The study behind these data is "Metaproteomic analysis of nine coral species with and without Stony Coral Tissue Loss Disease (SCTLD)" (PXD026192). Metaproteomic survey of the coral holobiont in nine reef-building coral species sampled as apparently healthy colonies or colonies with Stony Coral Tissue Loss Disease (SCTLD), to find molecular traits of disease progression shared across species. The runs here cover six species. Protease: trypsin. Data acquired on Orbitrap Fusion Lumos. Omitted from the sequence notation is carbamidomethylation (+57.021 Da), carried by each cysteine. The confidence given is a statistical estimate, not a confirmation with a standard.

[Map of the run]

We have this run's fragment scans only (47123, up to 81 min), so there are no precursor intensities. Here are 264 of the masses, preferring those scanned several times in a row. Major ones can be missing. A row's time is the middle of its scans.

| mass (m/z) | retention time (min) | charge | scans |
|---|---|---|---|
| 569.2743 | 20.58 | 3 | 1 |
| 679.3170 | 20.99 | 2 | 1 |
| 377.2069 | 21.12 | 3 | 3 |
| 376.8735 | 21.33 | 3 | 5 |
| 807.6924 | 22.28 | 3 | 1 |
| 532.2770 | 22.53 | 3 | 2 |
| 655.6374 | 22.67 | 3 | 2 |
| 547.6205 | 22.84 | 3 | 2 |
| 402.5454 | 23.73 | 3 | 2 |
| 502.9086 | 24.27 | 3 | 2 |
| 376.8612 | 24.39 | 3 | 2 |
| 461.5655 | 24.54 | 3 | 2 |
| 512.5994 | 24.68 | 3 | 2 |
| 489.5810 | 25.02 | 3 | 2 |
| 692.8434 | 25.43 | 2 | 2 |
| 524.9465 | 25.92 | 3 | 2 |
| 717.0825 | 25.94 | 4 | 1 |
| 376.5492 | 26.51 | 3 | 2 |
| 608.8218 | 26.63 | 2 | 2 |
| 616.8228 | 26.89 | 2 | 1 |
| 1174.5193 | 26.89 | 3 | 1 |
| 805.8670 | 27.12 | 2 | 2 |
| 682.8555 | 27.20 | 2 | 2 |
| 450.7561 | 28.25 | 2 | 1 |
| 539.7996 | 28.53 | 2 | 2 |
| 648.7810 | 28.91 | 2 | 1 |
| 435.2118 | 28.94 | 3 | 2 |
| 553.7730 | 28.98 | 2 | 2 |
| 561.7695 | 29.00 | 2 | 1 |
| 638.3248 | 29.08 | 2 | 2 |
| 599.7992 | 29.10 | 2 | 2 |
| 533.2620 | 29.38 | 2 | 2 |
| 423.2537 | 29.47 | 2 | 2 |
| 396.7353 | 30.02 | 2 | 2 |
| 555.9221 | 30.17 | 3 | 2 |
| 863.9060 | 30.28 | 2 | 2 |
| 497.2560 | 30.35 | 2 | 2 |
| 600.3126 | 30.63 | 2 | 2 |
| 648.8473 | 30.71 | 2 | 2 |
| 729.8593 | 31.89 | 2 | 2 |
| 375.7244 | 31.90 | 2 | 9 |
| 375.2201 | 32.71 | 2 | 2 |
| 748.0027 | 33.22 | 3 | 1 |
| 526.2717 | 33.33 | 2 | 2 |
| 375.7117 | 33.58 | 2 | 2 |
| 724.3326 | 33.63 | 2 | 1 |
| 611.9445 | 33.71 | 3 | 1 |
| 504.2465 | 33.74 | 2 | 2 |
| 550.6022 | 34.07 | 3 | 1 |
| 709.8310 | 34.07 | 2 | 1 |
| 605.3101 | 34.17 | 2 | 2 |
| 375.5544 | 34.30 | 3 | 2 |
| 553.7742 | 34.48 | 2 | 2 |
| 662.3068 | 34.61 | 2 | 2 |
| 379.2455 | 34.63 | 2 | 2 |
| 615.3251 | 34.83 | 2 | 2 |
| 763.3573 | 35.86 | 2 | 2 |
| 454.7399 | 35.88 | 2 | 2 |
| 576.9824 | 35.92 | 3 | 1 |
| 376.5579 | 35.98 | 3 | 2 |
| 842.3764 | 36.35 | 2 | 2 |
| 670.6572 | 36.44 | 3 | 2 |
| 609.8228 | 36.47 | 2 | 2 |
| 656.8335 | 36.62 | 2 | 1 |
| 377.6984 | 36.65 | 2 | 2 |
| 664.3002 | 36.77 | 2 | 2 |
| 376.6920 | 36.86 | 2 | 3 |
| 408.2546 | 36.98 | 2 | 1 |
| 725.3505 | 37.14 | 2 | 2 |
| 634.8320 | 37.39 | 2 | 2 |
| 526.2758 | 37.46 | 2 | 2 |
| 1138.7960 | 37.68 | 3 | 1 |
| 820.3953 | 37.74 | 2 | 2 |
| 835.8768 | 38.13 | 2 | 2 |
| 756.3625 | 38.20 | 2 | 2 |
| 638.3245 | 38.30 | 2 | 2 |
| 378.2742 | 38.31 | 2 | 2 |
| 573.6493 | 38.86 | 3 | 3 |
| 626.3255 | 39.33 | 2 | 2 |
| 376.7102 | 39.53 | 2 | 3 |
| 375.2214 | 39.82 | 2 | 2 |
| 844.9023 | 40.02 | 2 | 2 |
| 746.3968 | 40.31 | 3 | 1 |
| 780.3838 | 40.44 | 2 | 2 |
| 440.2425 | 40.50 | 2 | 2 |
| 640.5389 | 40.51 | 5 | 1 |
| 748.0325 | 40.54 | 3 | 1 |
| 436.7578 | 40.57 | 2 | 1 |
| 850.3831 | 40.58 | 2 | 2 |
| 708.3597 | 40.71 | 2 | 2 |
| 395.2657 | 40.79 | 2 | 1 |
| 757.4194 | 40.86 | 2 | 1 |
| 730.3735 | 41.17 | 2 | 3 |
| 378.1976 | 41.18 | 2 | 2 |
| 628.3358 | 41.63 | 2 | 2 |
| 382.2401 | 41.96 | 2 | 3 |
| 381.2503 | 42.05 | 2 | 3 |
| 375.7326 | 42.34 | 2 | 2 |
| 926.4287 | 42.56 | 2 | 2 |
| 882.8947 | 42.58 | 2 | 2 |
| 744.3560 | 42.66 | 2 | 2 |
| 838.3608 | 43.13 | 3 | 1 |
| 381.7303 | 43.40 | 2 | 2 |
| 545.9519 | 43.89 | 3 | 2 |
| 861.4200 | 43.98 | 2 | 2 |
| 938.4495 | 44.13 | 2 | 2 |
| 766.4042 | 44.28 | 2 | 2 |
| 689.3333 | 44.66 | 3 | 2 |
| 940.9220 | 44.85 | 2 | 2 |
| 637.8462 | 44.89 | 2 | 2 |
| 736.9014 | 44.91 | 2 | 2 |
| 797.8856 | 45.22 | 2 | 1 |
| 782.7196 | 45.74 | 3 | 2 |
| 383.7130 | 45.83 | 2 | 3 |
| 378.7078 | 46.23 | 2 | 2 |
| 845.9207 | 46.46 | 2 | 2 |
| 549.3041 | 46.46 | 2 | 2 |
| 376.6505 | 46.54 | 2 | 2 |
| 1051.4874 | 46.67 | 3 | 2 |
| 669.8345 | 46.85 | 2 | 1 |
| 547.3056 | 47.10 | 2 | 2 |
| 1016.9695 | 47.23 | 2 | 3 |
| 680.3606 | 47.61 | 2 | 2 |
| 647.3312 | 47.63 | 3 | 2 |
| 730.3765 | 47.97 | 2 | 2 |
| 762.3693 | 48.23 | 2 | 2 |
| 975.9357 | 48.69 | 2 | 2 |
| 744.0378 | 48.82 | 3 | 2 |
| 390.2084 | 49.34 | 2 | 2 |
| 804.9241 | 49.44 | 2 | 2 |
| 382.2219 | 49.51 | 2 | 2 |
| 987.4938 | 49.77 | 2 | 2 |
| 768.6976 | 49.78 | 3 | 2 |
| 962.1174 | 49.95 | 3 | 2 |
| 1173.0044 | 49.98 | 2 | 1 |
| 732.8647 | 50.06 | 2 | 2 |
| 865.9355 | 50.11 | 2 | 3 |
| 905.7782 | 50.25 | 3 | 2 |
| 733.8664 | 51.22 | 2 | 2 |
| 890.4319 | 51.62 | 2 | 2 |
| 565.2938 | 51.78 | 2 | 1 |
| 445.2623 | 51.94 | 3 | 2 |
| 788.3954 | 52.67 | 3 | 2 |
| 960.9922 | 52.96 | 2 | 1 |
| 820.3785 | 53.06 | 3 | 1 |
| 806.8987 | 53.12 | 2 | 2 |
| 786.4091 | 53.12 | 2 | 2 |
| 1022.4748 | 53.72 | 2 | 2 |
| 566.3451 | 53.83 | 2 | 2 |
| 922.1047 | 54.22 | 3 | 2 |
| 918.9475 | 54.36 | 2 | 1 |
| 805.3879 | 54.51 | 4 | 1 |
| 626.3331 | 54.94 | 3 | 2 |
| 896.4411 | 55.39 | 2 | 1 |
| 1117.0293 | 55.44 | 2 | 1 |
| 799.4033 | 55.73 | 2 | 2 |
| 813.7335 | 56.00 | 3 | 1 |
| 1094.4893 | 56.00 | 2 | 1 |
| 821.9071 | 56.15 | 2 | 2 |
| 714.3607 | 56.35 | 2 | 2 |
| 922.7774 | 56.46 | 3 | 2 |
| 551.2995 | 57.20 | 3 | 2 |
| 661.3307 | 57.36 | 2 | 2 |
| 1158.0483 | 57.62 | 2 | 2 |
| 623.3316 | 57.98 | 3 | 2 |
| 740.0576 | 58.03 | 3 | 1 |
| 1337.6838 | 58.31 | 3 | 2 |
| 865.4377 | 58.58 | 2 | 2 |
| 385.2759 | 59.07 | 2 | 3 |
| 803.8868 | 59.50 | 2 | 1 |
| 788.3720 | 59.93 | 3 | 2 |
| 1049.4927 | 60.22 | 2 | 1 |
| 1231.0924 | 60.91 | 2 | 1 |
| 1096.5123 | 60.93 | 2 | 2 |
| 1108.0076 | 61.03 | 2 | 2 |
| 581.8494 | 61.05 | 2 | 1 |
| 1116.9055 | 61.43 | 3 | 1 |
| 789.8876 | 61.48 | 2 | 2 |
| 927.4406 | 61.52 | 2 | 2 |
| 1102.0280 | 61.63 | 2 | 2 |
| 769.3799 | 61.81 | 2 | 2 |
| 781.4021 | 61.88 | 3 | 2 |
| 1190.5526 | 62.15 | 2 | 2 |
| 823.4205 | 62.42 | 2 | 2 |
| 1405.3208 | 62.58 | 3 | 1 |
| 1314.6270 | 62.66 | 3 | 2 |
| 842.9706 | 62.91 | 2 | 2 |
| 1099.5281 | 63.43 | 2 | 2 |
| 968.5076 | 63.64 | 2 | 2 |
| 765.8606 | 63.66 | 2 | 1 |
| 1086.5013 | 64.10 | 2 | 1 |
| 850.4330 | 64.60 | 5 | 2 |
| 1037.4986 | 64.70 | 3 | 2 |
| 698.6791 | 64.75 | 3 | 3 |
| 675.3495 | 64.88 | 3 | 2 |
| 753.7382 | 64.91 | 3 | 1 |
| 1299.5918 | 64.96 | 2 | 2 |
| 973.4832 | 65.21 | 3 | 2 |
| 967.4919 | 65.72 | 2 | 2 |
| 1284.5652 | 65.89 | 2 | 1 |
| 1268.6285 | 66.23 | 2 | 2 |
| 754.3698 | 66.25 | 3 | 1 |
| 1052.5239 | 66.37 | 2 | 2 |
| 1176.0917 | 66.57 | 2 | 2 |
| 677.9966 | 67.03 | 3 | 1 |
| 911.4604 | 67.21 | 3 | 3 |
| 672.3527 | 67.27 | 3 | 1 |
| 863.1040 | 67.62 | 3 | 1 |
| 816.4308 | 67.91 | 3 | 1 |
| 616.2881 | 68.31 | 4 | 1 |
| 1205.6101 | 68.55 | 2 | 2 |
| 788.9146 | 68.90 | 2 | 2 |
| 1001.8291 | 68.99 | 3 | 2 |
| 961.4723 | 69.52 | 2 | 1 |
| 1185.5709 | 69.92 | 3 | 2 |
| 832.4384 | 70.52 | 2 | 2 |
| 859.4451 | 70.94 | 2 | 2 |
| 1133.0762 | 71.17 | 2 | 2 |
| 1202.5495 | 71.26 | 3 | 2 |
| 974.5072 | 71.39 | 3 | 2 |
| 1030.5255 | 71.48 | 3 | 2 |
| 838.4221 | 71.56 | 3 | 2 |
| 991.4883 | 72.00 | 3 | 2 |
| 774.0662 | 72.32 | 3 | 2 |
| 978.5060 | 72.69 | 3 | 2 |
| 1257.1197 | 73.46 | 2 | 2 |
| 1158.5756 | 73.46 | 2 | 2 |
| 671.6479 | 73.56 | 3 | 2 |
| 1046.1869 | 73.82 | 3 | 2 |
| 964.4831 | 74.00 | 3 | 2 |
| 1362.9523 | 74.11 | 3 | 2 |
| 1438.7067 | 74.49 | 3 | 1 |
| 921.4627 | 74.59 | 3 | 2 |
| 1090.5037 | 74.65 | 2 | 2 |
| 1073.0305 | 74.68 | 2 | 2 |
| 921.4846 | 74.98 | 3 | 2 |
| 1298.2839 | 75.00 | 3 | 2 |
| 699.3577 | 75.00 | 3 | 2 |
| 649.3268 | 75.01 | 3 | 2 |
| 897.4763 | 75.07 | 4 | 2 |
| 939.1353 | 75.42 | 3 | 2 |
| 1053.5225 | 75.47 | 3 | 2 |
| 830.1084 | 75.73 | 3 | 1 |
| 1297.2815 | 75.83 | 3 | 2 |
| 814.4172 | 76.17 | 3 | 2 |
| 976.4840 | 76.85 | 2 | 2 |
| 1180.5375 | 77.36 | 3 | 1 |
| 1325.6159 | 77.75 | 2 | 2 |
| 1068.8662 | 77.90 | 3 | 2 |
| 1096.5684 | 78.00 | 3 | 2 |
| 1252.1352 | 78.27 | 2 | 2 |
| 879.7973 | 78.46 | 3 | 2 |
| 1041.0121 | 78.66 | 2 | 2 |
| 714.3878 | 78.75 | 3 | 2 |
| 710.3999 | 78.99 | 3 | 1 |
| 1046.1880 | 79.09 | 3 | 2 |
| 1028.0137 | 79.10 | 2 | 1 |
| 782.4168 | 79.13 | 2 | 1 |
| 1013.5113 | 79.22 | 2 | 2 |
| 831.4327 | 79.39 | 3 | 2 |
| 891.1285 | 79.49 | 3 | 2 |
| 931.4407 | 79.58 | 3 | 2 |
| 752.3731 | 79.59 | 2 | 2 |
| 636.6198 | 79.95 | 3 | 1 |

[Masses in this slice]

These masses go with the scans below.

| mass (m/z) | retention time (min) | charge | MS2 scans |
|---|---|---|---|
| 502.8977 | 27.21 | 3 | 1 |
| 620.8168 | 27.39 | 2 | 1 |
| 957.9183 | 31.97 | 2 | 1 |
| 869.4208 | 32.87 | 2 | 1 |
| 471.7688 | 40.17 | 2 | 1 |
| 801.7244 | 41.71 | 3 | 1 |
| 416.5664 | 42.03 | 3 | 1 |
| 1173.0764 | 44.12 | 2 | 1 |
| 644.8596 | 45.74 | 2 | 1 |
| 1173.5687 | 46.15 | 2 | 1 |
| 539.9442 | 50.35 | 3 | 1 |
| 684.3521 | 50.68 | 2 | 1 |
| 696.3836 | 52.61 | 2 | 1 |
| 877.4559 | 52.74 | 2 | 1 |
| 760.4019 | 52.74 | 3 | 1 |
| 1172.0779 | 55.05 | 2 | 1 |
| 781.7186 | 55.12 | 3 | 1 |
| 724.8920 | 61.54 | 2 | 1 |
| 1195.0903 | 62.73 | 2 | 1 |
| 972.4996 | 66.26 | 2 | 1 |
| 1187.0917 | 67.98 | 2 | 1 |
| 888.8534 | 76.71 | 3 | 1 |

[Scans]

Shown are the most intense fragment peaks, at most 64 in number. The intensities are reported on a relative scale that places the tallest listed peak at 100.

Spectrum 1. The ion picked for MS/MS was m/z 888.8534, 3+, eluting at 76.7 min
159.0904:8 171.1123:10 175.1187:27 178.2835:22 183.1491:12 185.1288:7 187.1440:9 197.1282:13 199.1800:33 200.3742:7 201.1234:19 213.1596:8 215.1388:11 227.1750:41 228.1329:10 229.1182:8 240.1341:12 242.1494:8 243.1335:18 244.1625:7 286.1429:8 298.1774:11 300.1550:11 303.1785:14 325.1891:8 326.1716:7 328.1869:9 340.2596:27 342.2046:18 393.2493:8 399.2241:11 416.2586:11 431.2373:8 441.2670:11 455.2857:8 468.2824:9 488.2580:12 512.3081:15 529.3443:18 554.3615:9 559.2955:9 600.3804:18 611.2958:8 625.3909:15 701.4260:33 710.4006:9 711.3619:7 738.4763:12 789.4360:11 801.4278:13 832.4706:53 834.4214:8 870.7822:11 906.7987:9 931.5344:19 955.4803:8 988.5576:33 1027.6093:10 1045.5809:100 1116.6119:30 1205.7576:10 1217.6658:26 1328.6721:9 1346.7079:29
Peak labels:
175.1187	y1 +R
303.1785	y2 +Q
416.2586	y3 +I
529.3443	y4 +L
600.3804	y5 +A
701.4260	y6 +T
832.4706	y7 +M
931.5344	y8 +V
988.5576	y9 +G
1045.5809	y10 +G
1116.6119	y11 +A
1217.6658	y12 +T
1346.7079	y13 +E
227.1750	b2 +LL
340.2596	b3 +L
738.4763	b7
1205.7576	b12
199.1800	a2
171.1123	VA internal
185.1288	AL internal
201.1234	LS internal
215.1388	IE-CO internal
229.1182	LD internal
242.1494	IQ internal
243.1335	IE internal
298.1774	PLS internal
300.1550	GIE internal
328.1869	LDV internal
342.2046	LLD internal
399.2241	LDVA internal
441.2670	LLDV internal
455.2857	LLLD internal
468.2824	PLSLG internal
Peptide matches: {"LLLLDVAPLSLGIETAGGVMTALIQR": "99%"}

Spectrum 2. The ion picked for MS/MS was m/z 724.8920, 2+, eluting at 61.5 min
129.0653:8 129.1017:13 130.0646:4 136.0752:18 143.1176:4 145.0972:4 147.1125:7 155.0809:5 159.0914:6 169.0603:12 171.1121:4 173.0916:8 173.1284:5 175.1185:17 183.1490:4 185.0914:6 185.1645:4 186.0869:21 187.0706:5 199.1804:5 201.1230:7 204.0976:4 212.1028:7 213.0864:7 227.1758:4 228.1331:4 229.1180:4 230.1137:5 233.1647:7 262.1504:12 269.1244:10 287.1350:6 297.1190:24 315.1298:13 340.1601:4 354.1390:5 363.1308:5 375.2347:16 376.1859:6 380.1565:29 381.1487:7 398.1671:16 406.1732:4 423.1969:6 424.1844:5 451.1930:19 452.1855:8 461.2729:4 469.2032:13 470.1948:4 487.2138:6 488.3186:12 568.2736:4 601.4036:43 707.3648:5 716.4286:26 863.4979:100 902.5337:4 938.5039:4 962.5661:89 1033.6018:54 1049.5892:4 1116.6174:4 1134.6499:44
Peak labels:
175.1185	y1 +R
262.1504	y2 +S
375.2347	y3 +L
488.3186	y4 +L
601.4036	y5 +L
716.4286	y6 +D
863.4979	y7 +F
962.5661	y8 +V
1033.6018	y9 +A
1134.6499	y10 +T
187.0706	b2 +EG
315.1298	b3 +Q
487.2138	b5 +TA
169.0603	b2-H2O
297.1190	b3-H2O
398.1671	b4-H2O
469.2032	b5-H2O
568.2736	b6-H2O
287.1350	a3
143.1176	AV-CO internal
145.0972	TA-CO internal
155.0809	TA-H2O internal
171.1121	AV internal
173.0916	TA internal
173.1284	LS-CO internal
186.0869	GQ internal
199.1804	LL-CO internal
201.1230	LS internal
212.1028	QT-H2O internal
227.1758	LL internal
229.1180	DL internal
230.1137	QT internal
376.1859	FDL internal
Peptide matches: {"EGQTAVFDLLLSR": "99%"}

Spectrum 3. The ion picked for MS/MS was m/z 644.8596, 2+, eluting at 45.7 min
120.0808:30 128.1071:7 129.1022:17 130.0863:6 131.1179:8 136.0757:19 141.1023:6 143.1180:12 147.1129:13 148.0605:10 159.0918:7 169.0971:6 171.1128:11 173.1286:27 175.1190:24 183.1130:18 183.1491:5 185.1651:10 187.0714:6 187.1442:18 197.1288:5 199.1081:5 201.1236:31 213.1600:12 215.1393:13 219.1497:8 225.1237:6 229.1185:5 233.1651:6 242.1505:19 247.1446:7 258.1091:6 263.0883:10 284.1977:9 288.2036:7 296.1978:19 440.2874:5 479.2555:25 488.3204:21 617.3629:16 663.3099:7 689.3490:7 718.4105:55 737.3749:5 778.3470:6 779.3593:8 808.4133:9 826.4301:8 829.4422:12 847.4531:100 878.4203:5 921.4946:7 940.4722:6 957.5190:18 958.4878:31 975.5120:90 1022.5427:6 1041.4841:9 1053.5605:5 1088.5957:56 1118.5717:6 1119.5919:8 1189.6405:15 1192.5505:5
Peak labels:
175.1190	y1 +R
288.2036	y2 +L
488.3204	y4 +SL
617.3629	y5 +E
718.4105	y6 +T
847.4531	y7 +E
975.5120	y8 +Q
1088.5957	y9 +L
1189.6405	y10 +T
201.1236	b2 +VT
829.4422	y7-H2O
958.4878	y8-NH3
479.2555	y8-H2O 2+
183.1130	b2-H2O
296.1978	b3-H2O
173.1286	a2
187.1442	TL-CO internal
197.1288	TL-H2O internal
215.1393	TL internal
242.1505	LQ internal
258.1091	QE internal
Peptide matches: {"VTLQETESLLR": "99%"}

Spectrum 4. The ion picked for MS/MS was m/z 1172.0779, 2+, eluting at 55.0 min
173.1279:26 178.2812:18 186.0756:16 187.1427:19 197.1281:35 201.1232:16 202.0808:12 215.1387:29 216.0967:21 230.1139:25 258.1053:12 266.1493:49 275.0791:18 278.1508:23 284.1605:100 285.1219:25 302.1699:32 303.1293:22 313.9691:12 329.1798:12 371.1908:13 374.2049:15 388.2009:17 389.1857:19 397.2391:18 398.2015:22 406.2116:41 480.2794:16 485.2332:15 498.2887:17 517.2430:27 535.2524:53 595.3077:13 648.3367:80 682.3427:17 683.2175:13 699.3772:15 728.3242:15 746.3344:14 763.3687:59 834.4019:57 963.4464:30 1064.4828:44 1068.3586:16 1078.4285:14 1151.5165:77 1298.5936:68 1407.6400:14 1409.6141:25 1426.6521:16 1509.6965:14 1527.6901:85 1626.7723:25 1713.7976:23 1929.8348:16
Peak labels:
278.1508	y2 +MK
406.2116	y3 +Q
535.2524	y4 +E
648.3367	y5 +L
763.3687	y6 +D
834.4019	y7 +A
963.4464	y8 +E
1064.4828	y9 +T
1151.5165	y10 +S
1298.5936	y11 +F
1426.6521	y12 +Q
1527.6901	y13 +T
1626.7723	y14 +V
1713.7976	y15 +S
215.1387	b2 +LT
302.1699	b3 +S
388.2009	y3-H2O
389.1857	y3-NH3
517.2430	y4-H2O
746.3344	y6-NH3
1409.6141	y12-NH3
1509.6965	y13-H2O
197.1281	b2-H2O
284.1605	b3-H2O
397.2391	b4-H2O
498.2887	b5-H2O
699.3772	b7-H2O
187.1427	a2
173.1279	SL-CO internal
201.1232	SL internal
202.0808	NS internal
216.0967	TN internal
230.1139	TQ internal
303.1293	TNS internal
329.1798	LTN internal
371.1908	LEQ internal
Peptide matches: {"LTSLTNSVTQFSTEADLEQMK": "99%"}

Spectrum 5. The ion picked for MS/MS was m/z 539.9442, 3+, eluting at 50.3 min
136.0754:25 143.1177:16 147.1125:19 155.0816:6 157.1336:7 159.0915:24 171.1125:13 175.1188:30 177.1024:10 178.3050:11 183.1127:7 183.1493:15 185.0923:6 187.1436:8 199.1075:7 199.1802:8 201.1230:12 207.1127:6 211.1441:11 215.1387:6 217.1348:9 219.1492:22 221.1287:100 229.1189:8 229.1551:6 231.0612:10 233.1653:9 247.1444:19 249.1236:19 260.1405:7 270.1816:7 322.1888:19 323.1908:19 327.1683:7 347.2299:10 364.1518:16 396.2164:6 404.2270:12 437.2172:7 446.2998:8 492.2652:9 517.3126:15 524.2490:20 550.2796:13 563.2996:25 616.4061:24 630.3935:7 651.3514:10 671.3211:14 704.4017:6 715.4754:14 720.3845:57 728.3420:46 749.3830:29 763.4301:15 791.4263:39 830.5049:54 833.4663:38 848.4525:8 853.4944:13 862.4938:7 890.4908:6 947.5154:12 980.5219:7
Peak labels:
175.1188	y1 +R
437.2172	y3 +FD
524.2490	y4 +S
671.3211	y5 +F
728.3420	y6 +G
720.3845	b6
791.4263	b7 +A
396.2164	b7 2+
890.4908	b8 +V
947.5154	b9 +G
763.4301	a7
862.4938	a8
Peptide matches: {"FARPTFAVGFSFDR": "99%"}

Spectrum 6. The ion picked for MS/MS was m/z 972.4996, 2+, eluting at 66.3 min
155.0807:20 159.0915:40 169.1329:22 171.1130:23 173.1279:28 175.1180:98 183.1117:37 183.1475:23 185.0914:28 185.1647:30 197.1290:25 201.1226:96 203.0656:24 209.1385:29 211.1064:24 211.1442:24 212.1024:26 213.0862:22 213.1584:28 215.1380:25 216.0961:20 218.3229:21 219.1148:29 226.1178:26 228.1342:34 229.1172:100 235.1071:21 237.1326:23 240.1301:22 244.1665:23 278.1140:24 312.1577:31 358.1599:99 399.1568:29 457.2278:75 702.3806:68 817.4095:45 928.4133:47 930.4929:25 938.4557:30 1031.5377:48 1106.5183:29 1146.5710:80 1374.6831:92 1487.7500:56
Peak labels:
175.1180	y1 +R
702.3806	y6
817.4095	y7 +D
930.4929	y8 +I
1031.5377	y9 +T
1146.5710	y10 +D
1374.6831	y12 +DL
1487.7500	y13 +I
229.1172	b2 +DI
358.1599	b3 +E
457.2278	b4 +V
211.1064	b2-H2O
201.1226	a2
185.1647	VI-CO internal
197.1290	TI-H2O internal
213.1584	VI internal
215.1380	TI internal
228.1342	NL internal
Peptide matches: {"DIEVIDLDTIDVSNLNR": "99%"}

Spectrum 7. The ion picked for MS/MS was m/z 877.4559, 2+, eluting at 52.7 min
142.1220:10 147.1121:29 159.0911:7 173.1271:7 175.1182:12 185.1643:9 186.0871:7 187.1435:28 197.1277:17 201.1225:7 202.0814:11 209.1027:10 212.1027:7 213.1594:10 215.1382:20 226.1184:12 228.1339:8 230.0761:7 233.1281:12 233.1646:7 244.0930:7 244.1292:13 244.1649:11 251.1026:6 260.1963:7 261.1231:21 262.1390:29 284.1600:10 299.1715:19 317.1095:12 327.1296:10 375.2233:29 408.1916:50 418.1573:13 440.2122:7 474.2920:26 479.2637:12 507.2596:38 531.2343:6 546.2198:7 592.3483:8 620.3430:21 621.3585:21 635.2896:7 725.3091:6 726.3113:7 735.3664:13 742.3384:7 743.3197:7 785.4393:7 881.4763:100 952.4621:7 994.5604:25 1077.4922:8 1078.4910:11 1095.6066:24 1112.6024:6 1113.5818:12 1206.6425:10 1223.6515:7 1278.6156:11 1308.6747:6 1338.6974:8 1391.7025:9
Peak labels:
147.1121	y1 +K
262.1390	y2 +N(+0.98)
375.2233	y3 +I
474.2920	y4 +V
621.3585	y5 +F
881.4763	y7 +PY
994.5604	y8 +L
1095.6066	y9 +T
1223.6515	y10 +Q
1338.6974	y11 +D
215.1382	b2 +IT
531.2343	b5 +SND
244.1292	y2-H2O
1206.6425	y10-NH3
197.1277	b2-H2O
284.1600	b3-H2O
742.3384	b7-H2O
743.3197	b7-NH3
952.4621	b9-H2O
187.1435	a2
185.1643	VI-CO internal
202.0814	SN internal
213.1594	VI internal
230.0761	ND internal
233.1281	PY-CO internal
244.0930	DQ internal
261.1231	PY internal
317.1095	SND internal
408.1916	PYF internal
418.1573	TSND internal
507.2596	PYFV internal
620.3430	PYFVI internal
735.3664	PYFVIN(+0.98) internal
Peptide matches: {"ITSNDQTLPYFVIN(+0.98)K": "99%"}

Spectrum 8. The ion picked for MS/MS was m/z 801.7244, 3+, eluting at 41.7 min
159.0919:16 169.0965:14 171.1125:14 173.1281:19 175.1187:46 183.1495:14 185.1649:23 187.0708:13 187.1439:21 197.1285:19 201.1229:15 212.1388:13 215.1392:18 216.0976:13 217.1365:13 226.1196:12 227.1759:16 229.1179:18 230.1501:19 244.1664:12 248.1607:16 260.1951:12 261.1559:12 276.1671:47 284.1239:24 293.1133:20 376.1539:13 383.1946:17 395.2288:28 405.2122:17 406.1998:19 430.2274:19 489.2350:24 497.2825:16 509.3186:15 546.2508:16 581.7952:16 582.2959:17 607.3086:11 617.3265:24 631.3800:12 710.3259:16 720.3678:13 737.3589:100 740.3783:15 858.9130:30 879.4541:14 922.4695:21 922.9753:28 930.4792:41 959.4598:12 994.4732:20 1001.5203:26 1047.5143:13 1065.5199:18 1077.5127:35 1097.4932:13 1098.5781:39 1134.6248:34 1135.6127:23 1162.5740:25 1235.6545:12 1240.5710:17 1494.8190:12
Peak labels: no assignments
Peptide matches: not identified

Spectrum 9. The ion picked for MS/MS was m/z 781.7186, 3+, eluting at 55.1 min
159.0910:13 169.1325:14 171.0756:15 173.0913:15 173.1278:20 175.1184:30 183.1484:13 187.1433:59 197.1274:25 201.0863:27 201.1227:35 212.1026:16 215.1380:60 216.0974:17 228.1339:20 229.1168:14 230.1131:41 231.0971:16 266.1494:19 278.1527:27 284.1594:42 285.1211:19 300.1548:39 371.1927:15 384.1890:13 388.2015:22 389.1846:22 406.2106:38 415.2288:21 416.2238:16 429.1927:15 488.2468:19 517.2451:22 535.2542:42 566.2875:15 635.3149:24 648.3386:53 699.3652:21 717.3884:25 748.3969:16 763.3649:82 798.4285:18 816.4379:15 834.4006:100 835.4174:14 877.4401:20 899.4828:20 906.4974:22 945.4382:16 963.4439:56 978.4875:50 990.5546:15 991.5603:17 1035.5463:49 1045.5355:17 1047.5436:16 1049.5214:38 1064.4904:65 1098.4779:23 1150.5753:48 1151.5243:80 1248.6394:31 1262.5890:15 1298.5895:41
Same neutral mass as scan 4, at another charge and at about the same time. The peaks in common include scan 4's y4, y5, y6, y7, y8, y9, y10 and y11.
Peak labels:
278.1527	y2 +MK
406.2106	y3 +Q
535.2542	y4 +E
648.3386	y5 +L
763.3649	y6 +D
834.4006	y7 +A
963.4439	y8 +E
1064.4904	y9 +T
1151.5243	y10 +S
1298.5895	y11 +F
215.1380	b2 +LT
816.4379	b8
388.2015	y3-H2O
389.1846	y3-NH3
517.2451	y4-H2O
945.4382	y8-H2O
197.1274	b2-H2O
284.1594	b3-H2O
699.3652	b7-H2O
798.4285	b8-H2O
899.4828	b9-H2O
187.1433	a2
173.0913	EA-CO internal
173.1278	SL-CO internal
201.0863	EA internal
201.1227	SL internal
212.1026	TQ-H2O internal
216.0974	TN internal
229.1168	DL internal
230.1131	TQ internal
231.0971	TE internal
300.1548	ADL internal
371.1927	LEQ internal
Peptide matches: {"LTSLTNSVTQFSTEADLEQMK": "99%"}

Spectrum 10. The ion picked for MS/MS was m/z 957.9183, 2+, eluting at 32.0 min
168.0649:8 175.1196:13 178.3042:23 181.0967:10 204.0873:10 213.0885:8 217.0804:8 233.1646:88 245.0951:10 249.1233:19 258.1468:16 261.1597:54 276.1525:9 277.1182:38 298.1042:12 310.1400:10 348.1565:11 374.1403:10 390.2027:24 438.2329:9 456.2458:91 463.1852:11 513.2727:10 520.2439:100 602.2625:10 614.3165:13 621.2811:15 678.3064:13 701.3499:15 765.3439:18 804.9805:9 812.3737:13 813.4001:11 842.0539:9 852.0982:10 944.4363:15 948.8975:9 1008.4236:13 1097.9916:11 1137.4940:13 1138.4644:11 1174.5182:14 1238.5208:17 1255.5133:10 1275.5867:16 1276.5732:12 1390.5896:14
Peak labels:
276.1525	y2 +EK
520.2439	y4 +PM(+15.99)
621.2811	y5 +T
678.3064	y6 +G
765.3439	y7 +S
1008.4236	y9 +DQ
1137.4940	y10 +E
1238.5208	y11 +T
261.1597	b2 +IF
390.2027	b3 +E
258.1468	y2-H2O
456.2458	y4-CH4SO
614.3165	y6-CH4SO
701.3499	y7-CH4SO
944.4363	y9-CH4SO
1174.5182	y11-CH4SO
1390.5896	y13-CH4SO
233.1646	a2
948.8975	precursor-H2O 2+
217.0804	DT internal
245.0951	PM(+15.99) internal
249.1233	FE-CO internal
277.1182	FE internal
348.1565	FEA internal
374.1403	PM(+15.99)E internal
463.1852	FEAD internal
Peptide matches: {"IFEADTTEDQSGTPM(+15.99)EK": "99%"}

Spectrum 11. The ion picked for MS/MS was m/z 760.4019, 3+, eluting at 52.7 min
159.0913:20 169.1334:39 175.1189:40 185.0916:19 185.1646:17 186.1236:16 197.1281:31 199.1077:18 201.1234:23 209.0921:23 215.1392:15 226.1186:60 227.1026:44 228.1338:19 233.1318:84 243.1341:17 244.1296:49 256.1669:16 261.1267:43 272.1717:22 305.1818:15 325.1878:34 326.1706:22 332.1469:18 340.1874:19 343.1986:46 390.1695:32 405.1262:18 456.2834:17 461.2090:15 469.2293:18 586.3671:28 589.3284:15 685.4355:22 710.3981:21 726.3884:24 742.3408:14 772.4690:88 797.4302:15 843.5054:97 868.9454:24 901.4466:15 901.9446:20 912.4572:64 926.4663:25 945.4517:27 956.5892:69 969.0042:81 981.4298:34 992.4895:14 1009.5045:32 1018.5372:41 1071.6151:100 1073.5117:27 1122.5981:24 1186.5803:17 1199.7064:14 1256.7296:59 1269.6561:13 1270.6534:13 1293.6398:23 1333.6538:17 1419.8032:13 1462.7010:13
Peak labels:
175.1189	y1 +R
586.3671	y5
685.4355	y6 +V
772.4690	y7 +S
843.5054	y8 +A
956.5892	y9 +L
1071.6151	y10 +D
1199.7064	y11 +K
1256.7296	y12 +G
1419.8032	y13 +Y
710.3981	y13 2+
868.9454	y16 2+ +SDD
912.4572	y17 2+ +S
969.0042	y18 2+ +L
1018.5372	y19 2+ +V
244.1296	b2 +DK
343.1986	b3 +V
456.2834	b4 +L
226.1186	b2-H2O
227.1026	b2-NH3
325.1878	b3-H2O
326.1706	b3-NH3
186.1236	GK internal
201.1234	LS internal
405.1262	SSDD internal
Peptide matches: {"DKVLSSDDYGKDLASVNALLR": "99%"}
Further peaks fit a co-eluting peptide: M(+15.99)LESPELEFIM(+15.99)EAHNGLSAK (3+, m/z 760.03): b2 261.1267, y3 305.1818, b3 390.1695, y6 589.3284, y7 726.3884, y8 797.4302, y9 926.4663, y10 1073.5117, y12 1333.6538, y13 1462.7010

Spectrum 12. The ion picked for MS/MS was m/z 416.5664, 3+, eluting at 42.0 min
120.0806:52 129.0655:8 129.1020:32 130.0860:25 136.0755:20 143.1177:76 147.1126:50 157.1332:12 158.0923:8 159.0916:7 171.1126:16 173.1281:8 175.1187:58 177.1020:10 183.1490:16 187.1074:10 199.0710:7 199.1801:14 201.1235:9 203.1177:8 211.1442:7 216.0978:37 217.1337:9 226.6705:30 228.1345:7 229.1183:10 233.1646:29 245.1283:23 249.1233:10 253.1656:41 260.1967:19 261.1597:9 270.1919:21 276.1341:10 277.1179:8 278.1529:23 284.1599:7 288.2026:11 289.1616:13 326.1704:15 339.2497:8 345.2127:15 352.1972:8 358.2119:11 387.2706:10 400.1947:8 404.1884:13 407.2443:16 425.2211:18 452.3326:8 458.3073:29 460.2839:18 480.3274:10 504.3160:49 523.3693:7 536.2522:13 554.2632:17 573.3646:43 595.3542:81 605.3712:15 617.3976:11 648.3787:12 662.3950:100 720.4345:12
Peak labels:
147.1126	y1 +K
278.1529	y2 +M
425.2211	y3 +F
554.2632	y4 +E
270.1919	b2 +LR
480.3274	b4 +PI
595.3542	b5 +D
129.1020	y1-H2O
130.0860	y1-NH3
536.2522	y4-H2O
253.1656	b2-NH3
175.1187	b3-H2O 2+
339.2497	a3
452.3326	a4
326.1704	PID internal
120.0806	Imm-F
Peptide matches: {"LRPIDVEFMK": "98%"}

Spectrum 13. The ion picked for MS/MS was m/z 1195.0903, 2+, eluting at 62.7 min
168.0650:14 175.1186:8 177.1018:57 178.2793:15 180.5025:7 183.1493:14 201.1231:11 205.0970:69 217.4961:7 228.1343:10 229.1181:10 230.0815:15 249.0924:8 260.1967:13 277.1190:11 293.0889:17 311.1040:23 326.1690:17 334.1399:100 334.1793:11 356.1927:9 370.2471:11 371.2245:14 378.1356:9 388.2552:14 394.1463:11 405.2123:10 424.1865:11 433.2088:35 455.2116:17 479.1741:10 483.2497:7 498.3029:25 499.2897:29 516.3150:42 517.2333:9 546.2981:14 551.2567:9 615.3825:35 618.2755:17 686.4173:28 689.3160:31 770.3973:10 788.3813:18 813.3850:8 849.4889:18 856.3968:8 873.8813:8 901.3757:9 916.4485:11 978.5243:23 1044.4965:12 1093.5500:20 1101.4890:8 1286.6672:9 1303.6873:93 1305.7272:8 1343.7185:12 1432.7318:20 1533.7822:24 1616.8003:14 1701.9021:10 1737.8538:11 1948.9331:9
Peak labels:
260.1967	y2 +LK
388.2552	y3 +Q
516.3150	y4 +Q
615.3825	y5 +V
686.4173	y6 +A
849.4889	y7 +Y
978.5243	y8 +E
1093.5500	y9 +D
1303.6873	y11 +PI
1432.7318	y12 +E
1533.7822	y13 +T
205.0970	b2 +GF
334.1399	b3 +E
433.2088	b4 +V
546.2981	b5 +L
856.3968	b7 +YM(+15.99)
370.2471	y3-H2O
371.2245	y3-NH3
498.3029	y4-H2O
499.2897	y4-NH3
1286.6672	y11-NH3
177.1018	a2
405.2123	a4
201.1231	EV-CO internal
228.1343	VQ internal
229.1181	EV internal
249.0924	M(+15.99)T internal
277.1190	FE internal
311.1040	YM(+15.99) internal
326.1690	PID internal
356.1927	VQQ internal
378.1356	M(+15.99)TE internal
455.2116	EPID internal
479.1741	DEYA internal
618.2755	PIDEY internal
689.3160	PIDEYA internal
Peptide matches: {"GFEVLYM(+15.99)TEPIDEYAVQQLK": "99%"}

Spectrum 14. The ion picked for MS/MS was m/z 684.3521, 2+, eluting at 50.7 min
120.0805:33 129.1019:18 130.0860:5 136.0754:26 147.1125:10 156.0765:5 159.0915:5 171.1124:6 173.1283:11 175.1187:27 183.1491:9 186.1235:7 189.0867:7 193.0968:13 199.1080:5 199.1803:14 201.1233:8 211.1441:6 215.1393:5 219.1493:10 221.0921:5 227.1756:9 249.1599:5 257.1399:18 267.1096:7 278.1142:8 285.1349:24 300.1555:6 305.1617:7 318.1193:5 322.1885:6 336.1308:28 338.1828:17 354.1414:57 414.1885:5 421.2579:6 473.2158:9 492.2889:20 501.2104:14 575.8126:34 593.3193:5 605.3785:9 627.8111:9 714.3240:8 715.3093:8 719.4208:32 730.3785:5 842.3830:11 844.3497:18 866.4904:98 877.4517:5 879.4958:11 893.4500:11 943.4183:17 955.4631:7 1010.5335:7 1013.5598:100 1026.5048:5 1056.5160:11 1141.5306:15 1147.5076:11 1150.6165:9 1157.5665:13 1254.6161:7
Peak labels:
147.1125	y1 +K
492.2889	y4 +PFT
893.4500	y7 +WNT
1056.5160	y8 +Y
1157.5665	y9 +T
1254.6161	y10 +P
627.8111	y10 2+
211.1441	b2 +IP
129.1019	y1-H2O
130.0860	y1-NH3
955.4631	b8-H2O
183.1491	a2
120.0805	Imm-F
136.0754	Imm-Y
159.0915	Imm-W
Peptide matches: {"IPTYWNTPFTK": "50%", "LPTYWNTPFTK": "50%"}
These differ only by I and L, which have the same mass.

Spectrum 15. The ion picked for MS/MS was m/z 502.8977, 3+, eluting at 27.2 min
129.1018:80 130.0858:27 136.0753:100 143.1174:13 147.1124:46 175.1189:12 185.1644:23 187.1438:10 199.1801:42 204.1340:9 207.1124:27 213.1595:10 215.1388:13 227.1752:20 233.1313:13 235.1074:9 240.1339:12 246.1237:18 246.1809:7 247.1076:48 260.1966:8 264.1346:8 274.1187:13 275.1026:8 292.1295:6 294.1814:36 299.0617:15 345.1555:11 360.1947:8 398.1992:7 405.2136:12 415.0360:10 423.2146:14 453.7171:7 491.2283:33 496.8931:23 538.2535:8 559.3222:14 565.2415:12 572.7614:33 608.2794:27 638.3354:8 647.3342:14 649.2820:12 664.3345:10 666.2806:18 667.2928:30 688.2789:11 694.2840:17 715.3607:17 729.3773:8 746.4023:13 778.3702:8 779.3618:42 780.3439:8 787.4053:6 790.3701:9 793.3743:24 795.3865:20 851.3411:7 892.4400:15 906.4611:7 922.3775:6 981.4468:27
Peak labels:
147.1124	y1 +K
294.1814	y2 +F
538.2535	y4 +DE
667.2928	y5 +E
795.3865	y6 +K
398.1992	y6 2+
981.4468	y8 +GE
491.2283	y8 2+
572.7614	y9 2+ +Y
608.2794	y10 2+ +A
292.1295	b2 +QY
129.1018	y1-H2O
130.0858	y1-NH3
405.2136	y3-H2O
649.2820	y5-H2O
778.3702	y6-NH3
453.7171	y7-H2O 2+
274.1187	b2-H2O
275.1026	b2-NH3
345.1555	b3-H2O
565.2415	b5-H2O
694.2840	b6-H2O
264.1346	a2
496.8931	precursor-H2O 3+
207.1124	YA-CO internal
235.1074	YA internal
136.0753	Imm-Y
Peptide matches: {"QYAYGEKEDEFK": "99%"}

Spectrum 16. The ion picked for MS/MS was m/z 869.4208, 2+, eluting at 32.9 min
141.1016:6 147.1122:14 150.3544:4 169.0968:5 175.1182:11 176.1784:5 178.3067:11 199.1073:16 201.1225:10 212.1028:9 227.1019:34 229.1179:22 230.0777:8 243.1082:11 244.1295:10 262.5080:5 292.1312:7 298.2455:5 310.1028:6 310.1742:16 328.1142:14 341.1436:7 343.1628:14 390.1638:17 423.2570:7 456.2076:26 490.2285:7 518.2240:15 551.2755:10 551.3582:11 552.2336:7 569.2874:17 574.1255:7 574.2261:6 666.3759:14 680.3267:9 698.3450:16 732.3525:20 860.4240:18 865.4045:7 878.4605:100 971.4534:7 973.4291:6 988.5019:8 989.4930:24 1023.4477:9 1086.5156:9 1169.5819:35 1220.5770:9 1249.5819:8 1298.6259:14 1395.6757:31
Peak labels:
147.1122	y1 +K
310.1742	y2 +Y
423.2570	y3 +L
551.3582	y4 +K
666.3759	y5 +D
878.4605	y7 +PD
1169.5819	y9 +YQ
1298.6259	y10 +E
1395.6757	y11 +P
698.3450	y11 2+
229.1179	b2 +ID
343.1628	b3 +N
988.5019	y8-H2O
989.4930	y8-NH3
552.2336	b5-NH3
201.1225	a2
860.4240	precursor-H2O 2+
199.1073	PE-CO internal
212.1028	NP internal
227.1019	PE internal
230.0777	DN internal
244.1295	DK internal
292.1312	YQ internal
328.1142	PDD internal
341.1436	NPE internal
390.1638	PEY internal
456.2076	PDDK internal
518.2240	PEYQ internal
732.3525	PDDKLY internal
Peptide matches: {"IDNPEYQPDDKLYK": "99%"}

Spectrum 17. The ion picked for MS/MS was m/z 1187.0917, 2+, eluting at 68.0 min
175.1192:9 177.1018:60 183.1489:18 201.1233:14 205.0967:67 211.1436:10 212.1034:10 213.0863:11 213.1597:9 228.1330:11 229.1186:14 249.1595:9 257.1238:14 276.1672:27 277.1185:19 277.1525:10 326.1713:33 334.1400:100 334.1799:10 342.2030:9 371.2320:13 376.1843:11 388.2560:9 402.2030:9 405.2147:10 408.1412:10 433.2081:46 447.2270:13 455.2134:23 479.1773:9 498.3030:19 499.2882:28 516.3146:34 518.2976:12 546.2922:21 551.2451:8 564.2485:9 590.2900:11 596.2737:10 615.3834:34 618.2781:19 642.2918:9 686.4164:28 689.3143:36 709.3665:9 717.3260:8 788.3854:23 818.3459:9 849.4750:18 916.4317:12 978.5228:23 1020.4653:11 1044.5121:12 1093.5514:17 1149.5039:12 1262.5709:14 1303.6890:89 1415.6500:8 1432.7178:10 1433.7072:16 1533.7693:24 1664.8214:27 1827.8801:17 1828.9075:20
Compared with scan 13, this peptide measures about 16.00 Da lighter. Recurring here: scan 13's y5, y6, y7, y8, y9, y11, y12 and y13.
Peak labels:
388.2560	y3 +QLK
516.3146	y4 +Q
615.3834	y5 +V
686.4164	y6 +A
849.4750	y7 +Y
978.5228	y8 +E
1093.5514	y9 +D
1303.6890	y11 +PI
1432.7178	y12 +E
1533.7693	y13 +T
1664.8214	y14 +M
1827.8801	y15 +Y
205.0967	b2 +GF
334.1400	b3 +E
433.2081	b4 +V
546.2922	b5 +L
371.2320	y3-NH3
498.3030	y4-H2O
499.2882	y4-NH3
177.1018	a2
405.2147	a4
518.2976	a5
183.1489	PI-CO internal
201.1233	EV-CO internal
211.1436	PI internal
213.1597	VL internal
228.1330	VQ internal
229.1186	EV internal
249.1595	LY-CO internal
257.1238	QQ internal
277.1185	FE internal
277.1525	LY internal
326.1713	PID internal
342.2030	EVL internal
376.1843	FEV internal
408.1412	DEY internal
455.2134	EPID internal
479.1773	DEYA internal
618.2781	PIDEY internal
689.3143	PIDEYA internal
Peptide matches: {"GFEVLYMTEPIDEYAVQQLK": "99%"}

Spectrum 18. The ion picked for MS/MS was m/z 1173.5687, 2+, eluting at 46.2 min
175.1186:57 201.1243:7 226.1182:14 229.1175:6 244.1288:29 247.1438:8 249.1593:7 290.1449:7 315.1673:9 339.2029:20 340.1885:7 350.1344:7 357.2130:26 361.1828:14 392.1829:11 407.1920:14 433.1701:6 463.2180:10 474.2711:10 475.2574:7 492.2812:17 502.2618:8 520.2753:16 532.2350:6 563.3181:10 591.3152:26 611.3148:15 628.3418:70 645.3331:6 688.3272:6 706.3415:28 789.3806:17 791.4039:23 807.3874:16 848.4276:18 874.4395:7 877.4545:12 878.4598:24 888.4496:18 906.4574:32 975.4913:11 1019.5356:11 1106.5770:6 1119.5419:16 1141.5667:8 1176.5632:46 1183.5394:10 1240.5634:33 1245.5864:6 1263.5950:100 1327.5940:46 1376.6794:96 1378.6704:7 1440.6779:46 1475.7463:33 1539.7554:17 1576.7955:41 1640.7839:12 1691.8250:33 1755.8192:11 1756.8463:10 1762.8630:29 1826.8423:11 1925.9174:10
Peak labels:
175.1186	y1 +R
290.1449	y2 +D
361.1828	y3 +A
474.2711	y4 +I
628.3418	y6 +PG
791.4039	y7 +Y
1183.5394	y11
1240.5634	y12 +G
1327.5940	y13 +S
1440.6779	y14 +L
1539.7554	y15 +V
1640.7839	y16 +T
1755.8192	y17 +N(+0.98)
1826.8423	y18 +A
244.1288	b2 +KD
357.2130	b3 +L
520.2753	b4 +Y
591.3152	b5 +A
706.3415	b6 +N(+0.98)
807.3874	b7 +T
906.4574	b8 +V
1019.5356	b9 +L
1106.5770	b10 +S
611.3148	y6-NH3
874.4395	y8-CH4SO
975.4913	y9-CH4SO
1119.5419	y11-CH4SO
1176.5632	y12-CH4SO
1263.5950	y13-CH4SO
1376.6794	y14-CH4SO
1475.7463	y15-CH4SO
1576.7955	y16-CH4SO
1691.8250	y17-CH4SO
1762.8630	y18-CH4SO
1925.9174	y19-CH4SO
226.1182	b2-H2O
339.2029	b3-H2O
340.1885	b3-NH3
502.2618	b4-H2O
688.3272	b6-H2O
789.3806	b7-H2O
888.4496	b8-H2O
492.2812	a4
563.3181	a5
878.4598	a8
1141.5667	precursor-CH4SO 2+
201.1243	TV internal
229.1175	DL internal
315.1673	LSGG internal
350.1344	YAN(+0.98) internal
392.1829	DLY internal
463.2180	DLYA internal
Peptide matches: {"KDLYAN(+0.98)TVLSGGSTM(+15.99)YPGIADR": "98%"}

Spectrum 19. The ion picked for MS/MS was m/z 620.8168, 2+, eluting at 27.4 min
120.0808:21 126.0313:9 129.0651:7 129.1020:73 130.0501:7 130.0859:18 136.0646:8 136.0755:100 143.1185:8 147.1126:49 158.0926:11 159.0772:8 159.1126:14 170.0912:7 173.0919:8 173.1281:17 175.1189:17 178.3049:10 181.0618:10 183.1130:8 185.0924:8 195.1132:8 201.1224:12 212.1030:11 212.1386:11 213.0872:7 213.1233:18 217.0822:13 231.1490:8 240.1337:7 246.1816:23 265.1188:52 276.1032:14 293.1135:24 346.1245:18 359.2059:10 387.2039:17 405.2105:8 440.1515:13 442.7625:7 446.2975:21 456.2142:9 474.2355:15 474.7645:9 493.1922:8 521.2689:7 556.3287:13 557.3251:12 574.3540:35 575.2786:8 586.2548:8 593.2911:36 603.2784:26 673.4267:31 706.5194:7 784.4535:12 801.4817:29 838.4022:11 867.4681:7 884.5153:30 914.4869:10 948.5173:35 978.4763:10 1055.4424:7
Peak labels:
147.1126	y1 +K
246.1816	y2 +V
446.2975	y4 +TV
574.3540	y5 +Q
673.4267	y6 +V
801.4817	y7 +Q
948.5173	y8 +M(+15.99)
474.7645	y8 2+
293.1135	b2 +YE
440.1515	b3 +M(+15.99)
129.1020	y1-H2O
130.0859	y1-NH3
557.3251	y5-NH3
784.4535	y7-NH3
884.5153	y8-CH4SO
442.7625	y8-CH4SO 2+
603.2784	b5-CH4SO
265.1188	a2
173.1281	TV-CO internal
183.1130	TV-H2O internal
201.1224	TV internal
276.1032	M(+15.99)Q internal
136.0755	Imm-Y
Peptide matches: {"YEM(+15.99)QVQTVVK": "99%"}

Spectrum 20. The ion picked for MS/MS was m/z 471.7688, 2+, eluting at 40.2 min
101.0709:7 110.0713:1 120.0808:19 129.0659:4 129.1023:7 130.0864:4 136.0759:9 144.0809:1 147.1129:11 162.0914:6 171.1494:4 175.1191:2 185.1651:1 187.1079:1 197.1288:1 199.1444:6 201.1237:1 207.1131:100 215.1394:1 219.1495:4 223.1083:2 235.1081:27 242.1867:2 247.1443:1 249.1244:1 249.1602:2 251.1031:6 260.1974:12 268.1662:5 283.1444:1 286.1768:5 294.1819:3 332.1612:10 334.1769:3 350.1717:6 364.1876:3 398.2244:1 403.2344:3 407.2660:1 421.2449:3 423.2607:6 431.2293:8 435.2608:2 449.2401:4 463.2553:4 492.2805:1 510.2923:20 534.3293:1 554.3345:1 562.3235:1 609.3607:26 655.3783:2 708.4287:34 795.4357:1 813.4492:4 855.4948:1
Peak labels:
147.1129	y1 +K
260.1974	y2 +I
423.2607	y3 +Y
510.2923	y4 +S
609.3607	y5 +V
708.4287	y6 +V
855.4948	y7 +F
235.1081	b2 +SF
334.1769	b3 +V
129.1023	y1-H2O
130.0864	y1-NH3
242.1867	y2-H2O
492.2805	y4-H2O
207.1131	a2
463.2553	precursor-NH3 2+
171.1494	VV-CO internal
187.1079	VS internal
199.1444	VV internal
219.1495	FV-CO internal
223.1083	SY-CO internal
247.1443	FV internal
251.1031	SY internal
268.1662	VVS-H2O internal
286.1768	VVS internal
332.1612	VSY-H2O internal
350.1717	VSY internal
364.1876	SYI internal
449.2401	VVSY internal
120.0808	Imm-F
136.0759	Imm-Y
Peptide matches: {"SFVVSYIK": "99%"}

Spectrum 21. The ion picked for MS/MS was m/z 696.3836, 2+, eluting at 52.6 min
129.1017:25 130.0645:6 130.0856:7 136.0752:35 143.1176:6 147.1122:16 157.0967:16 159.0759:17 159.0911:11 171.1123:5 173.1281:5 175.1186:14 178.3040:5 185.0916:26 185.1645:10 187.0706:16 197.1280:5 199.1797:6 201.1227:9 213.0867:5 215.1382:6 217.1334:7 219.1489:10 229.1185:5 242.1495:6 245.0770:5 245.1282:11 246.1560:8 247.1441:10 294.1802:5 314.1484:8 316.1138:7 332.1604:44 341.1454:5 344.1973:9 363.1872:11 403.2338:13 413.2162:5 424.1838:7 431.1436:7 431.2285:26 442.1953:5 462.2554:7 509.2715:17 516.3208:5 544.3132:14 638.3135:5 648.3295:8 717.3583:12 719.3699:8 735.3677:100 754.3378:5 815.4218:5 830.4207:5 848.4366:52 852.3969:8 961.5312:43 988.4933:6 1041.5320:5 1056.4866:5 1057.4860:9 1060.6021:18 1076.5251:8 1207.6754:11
Peak labels:
147.1122	y1 +K
294.1802	y2 +F
509.2715	y5 +GGT
638.3135	y6 +E
735.3677	y7 +P
961.5312	y9 +II
1060.6021	y10 +V
1207.6754	y11 +F
185.0916	b2 +SP
332.1604	b3 +F
431.2285	b4 +V
544.3132	b5 +I
129.1017	y1-H2O
130.0856	y1-NH3
717.3583	y7-H2O
314.1484	b3-H2O
413.2162	b4-H2O
157.0967	a2
403.2338	a4
516.3208	a5
159.0759	GT internal
217.1334	PF-CO internal
219.1489	FV-CO internal
245.1282	PF internal
247.1441	FV internal
341.1454	PEGG internal
344.1973	PFV internal
442.1953	PEGGT internal
Peptide matches: {"SPFVIIPEGGTFK": "99%"}
Further peaks fit a co-eluting peptide: DAEDIEAWVSEK (2+, m/z 696.32): b2 187.0706, b3 316.1138, y3 363.1872, b4 431.1436, y4 462.2554, y5 648.3295, y6 719.3699, y9 1076.5251

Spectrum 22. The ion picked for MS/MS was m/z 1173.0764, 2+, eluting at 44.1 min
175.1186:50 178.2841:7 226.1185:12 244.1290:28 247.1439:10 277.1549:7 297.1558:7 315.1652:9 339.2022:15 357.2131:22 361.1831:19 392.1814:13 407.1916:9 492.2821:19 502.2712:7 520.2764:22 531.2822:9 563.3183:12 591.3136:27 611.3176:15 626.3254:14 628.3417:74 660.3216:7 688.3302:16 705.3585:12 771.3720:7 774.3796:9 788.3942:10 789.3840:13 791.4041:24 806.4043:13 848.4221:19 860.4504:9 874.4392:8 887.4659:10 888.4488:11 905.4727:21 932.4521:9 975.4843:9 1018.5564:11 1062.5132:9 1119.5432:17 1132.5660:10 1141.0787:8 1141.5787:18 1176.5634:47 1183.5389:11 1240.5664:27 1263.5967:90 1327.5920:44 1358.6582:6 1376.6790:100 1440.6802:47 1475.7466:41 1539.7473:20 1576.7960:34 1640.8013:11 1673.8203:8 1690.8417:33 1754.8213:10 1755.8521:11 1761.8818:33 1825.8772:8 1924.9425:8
Relative to scan 18, the neutral mass is about 0.98 Da lighter. Shared peaks include that scan's y6, y7, y11, y12, y13, y14, y15 and y16. Shifted by that mass: that scan's b6 to 705.3585, b7 to 806.4043, b8 to 905.4727, b9 to 1018.5564, y18 to 1825.8772.
Peak labels:
175.1186	y1 +R
361.1831	y3 +AD
628.3417	y6 +PGI
791.4041	y7 +Y
1183.5389	y11
1240.5664	y12 +G
1327.5920	y13 +S
1440.6802	y14 +L
1539.7473	y15 +V
1640.8013	y16 +T
1825.8772	y18 +AN
244.1290	b2 +KD
357.2131	b3 +L
520.2764	b4 +Y
591.3136	b5 +A
705.3585	b6 +N
806.4043	b7 +T
905.4727	b8 +V
1018.5564	b9 +L
611.3176	y6-NH3
774.3796	y7-NH3
874.4392	y8-CH4SO
975.4843	y9-CH4SO
1119.5432	y11-CH4SO
1176.5634	y12-CH4SO
1263.5967	y13-CH4SO
1376.6790	y14-CH4SO
1475.7466	y15-CH4SO
1576.7960	y16-CH4SO
1690.8417	y17-CH4SO
1761.8818	y18-CH4SO
1924.9425	y19-CH4SO
226.1185	b2-H2O
339.2022	b3-H2O
502.2712	b4-H2O
688.3302	b6-NH3
788.3942	b7-H2O
789.3840	b7-NH3
887.4659	b8-H2O
888.4488	b8-NH3
492.2821	a4
563.3183	a5
1141.0787	precursor-CH4SO 2+
277.1549	LY internal
297.1558	NTV-H2O internal
315.1652	NTV internal
392.1814	DLY internal
1141.5787	precursor-CH4SO 2+ isotope
Peptide matches: {"KDLYANTVLSGGSTM(+15.99)YPGIADR": "99%"}

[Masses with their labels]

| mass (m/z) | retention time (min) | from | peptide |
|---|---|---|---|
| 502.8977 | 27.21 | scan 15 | QYAYGEKEDEFK |
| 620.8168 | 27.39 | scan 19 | YEM(+15.99)QVQTVVK |
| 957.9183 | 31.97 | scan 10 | IFEADTTEDQSGTPM(+15.99)EK |
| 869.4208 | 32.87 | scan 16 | IDNPEYQPDDKLYK |
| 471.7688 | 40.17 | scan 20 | SFVVSYIK |
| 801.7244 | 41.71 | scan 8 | not assigned |
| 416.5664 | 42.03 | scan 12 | LRPIDVEFMK |
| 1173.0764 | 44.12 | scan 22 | KDLYANTVLSGGSTM(+15.99)YPGIADR |
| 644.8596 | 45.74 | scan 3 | VTLQETESLLR |
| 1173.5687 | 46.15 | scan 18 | KDLYAN(+0.98)TVLSGGSTM(+15.99)YPGIADR |
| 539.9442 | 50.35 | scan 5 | FARPTFAVGFSFDR |
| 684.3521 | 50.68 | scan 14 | IPTYWNTPFTK (I or L uncertain) |
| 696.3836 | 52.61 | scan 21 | SPFVIIPEGGTFK |
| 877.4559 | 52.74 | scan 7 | ITSNDQTLPYFVIN(+0.98)K |
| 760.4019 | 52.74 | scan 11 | DKVLSSDDYGKDLASVNALLR |
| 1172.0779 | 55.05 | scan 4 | LTSLTNSVTQFSTEADLEQMK |
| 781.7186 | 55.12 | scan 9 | LTSLTNSVTQFSTEADLEQMK |
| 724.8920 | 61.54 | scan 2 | EGQTAVFDLLLSR |
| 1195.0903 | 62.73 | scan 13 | GFEVLYM(+15.99)TEPIDEYAVQQLK |
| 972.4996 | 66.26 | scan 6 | DIEVIDLDTIDVSNLNR |
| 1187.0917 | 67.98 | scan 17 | GFEVLYMTEPIDEYAVQQLK |
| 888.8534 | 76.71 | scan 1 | LLLLDVAPLSLGIETAGGVMTALIQR |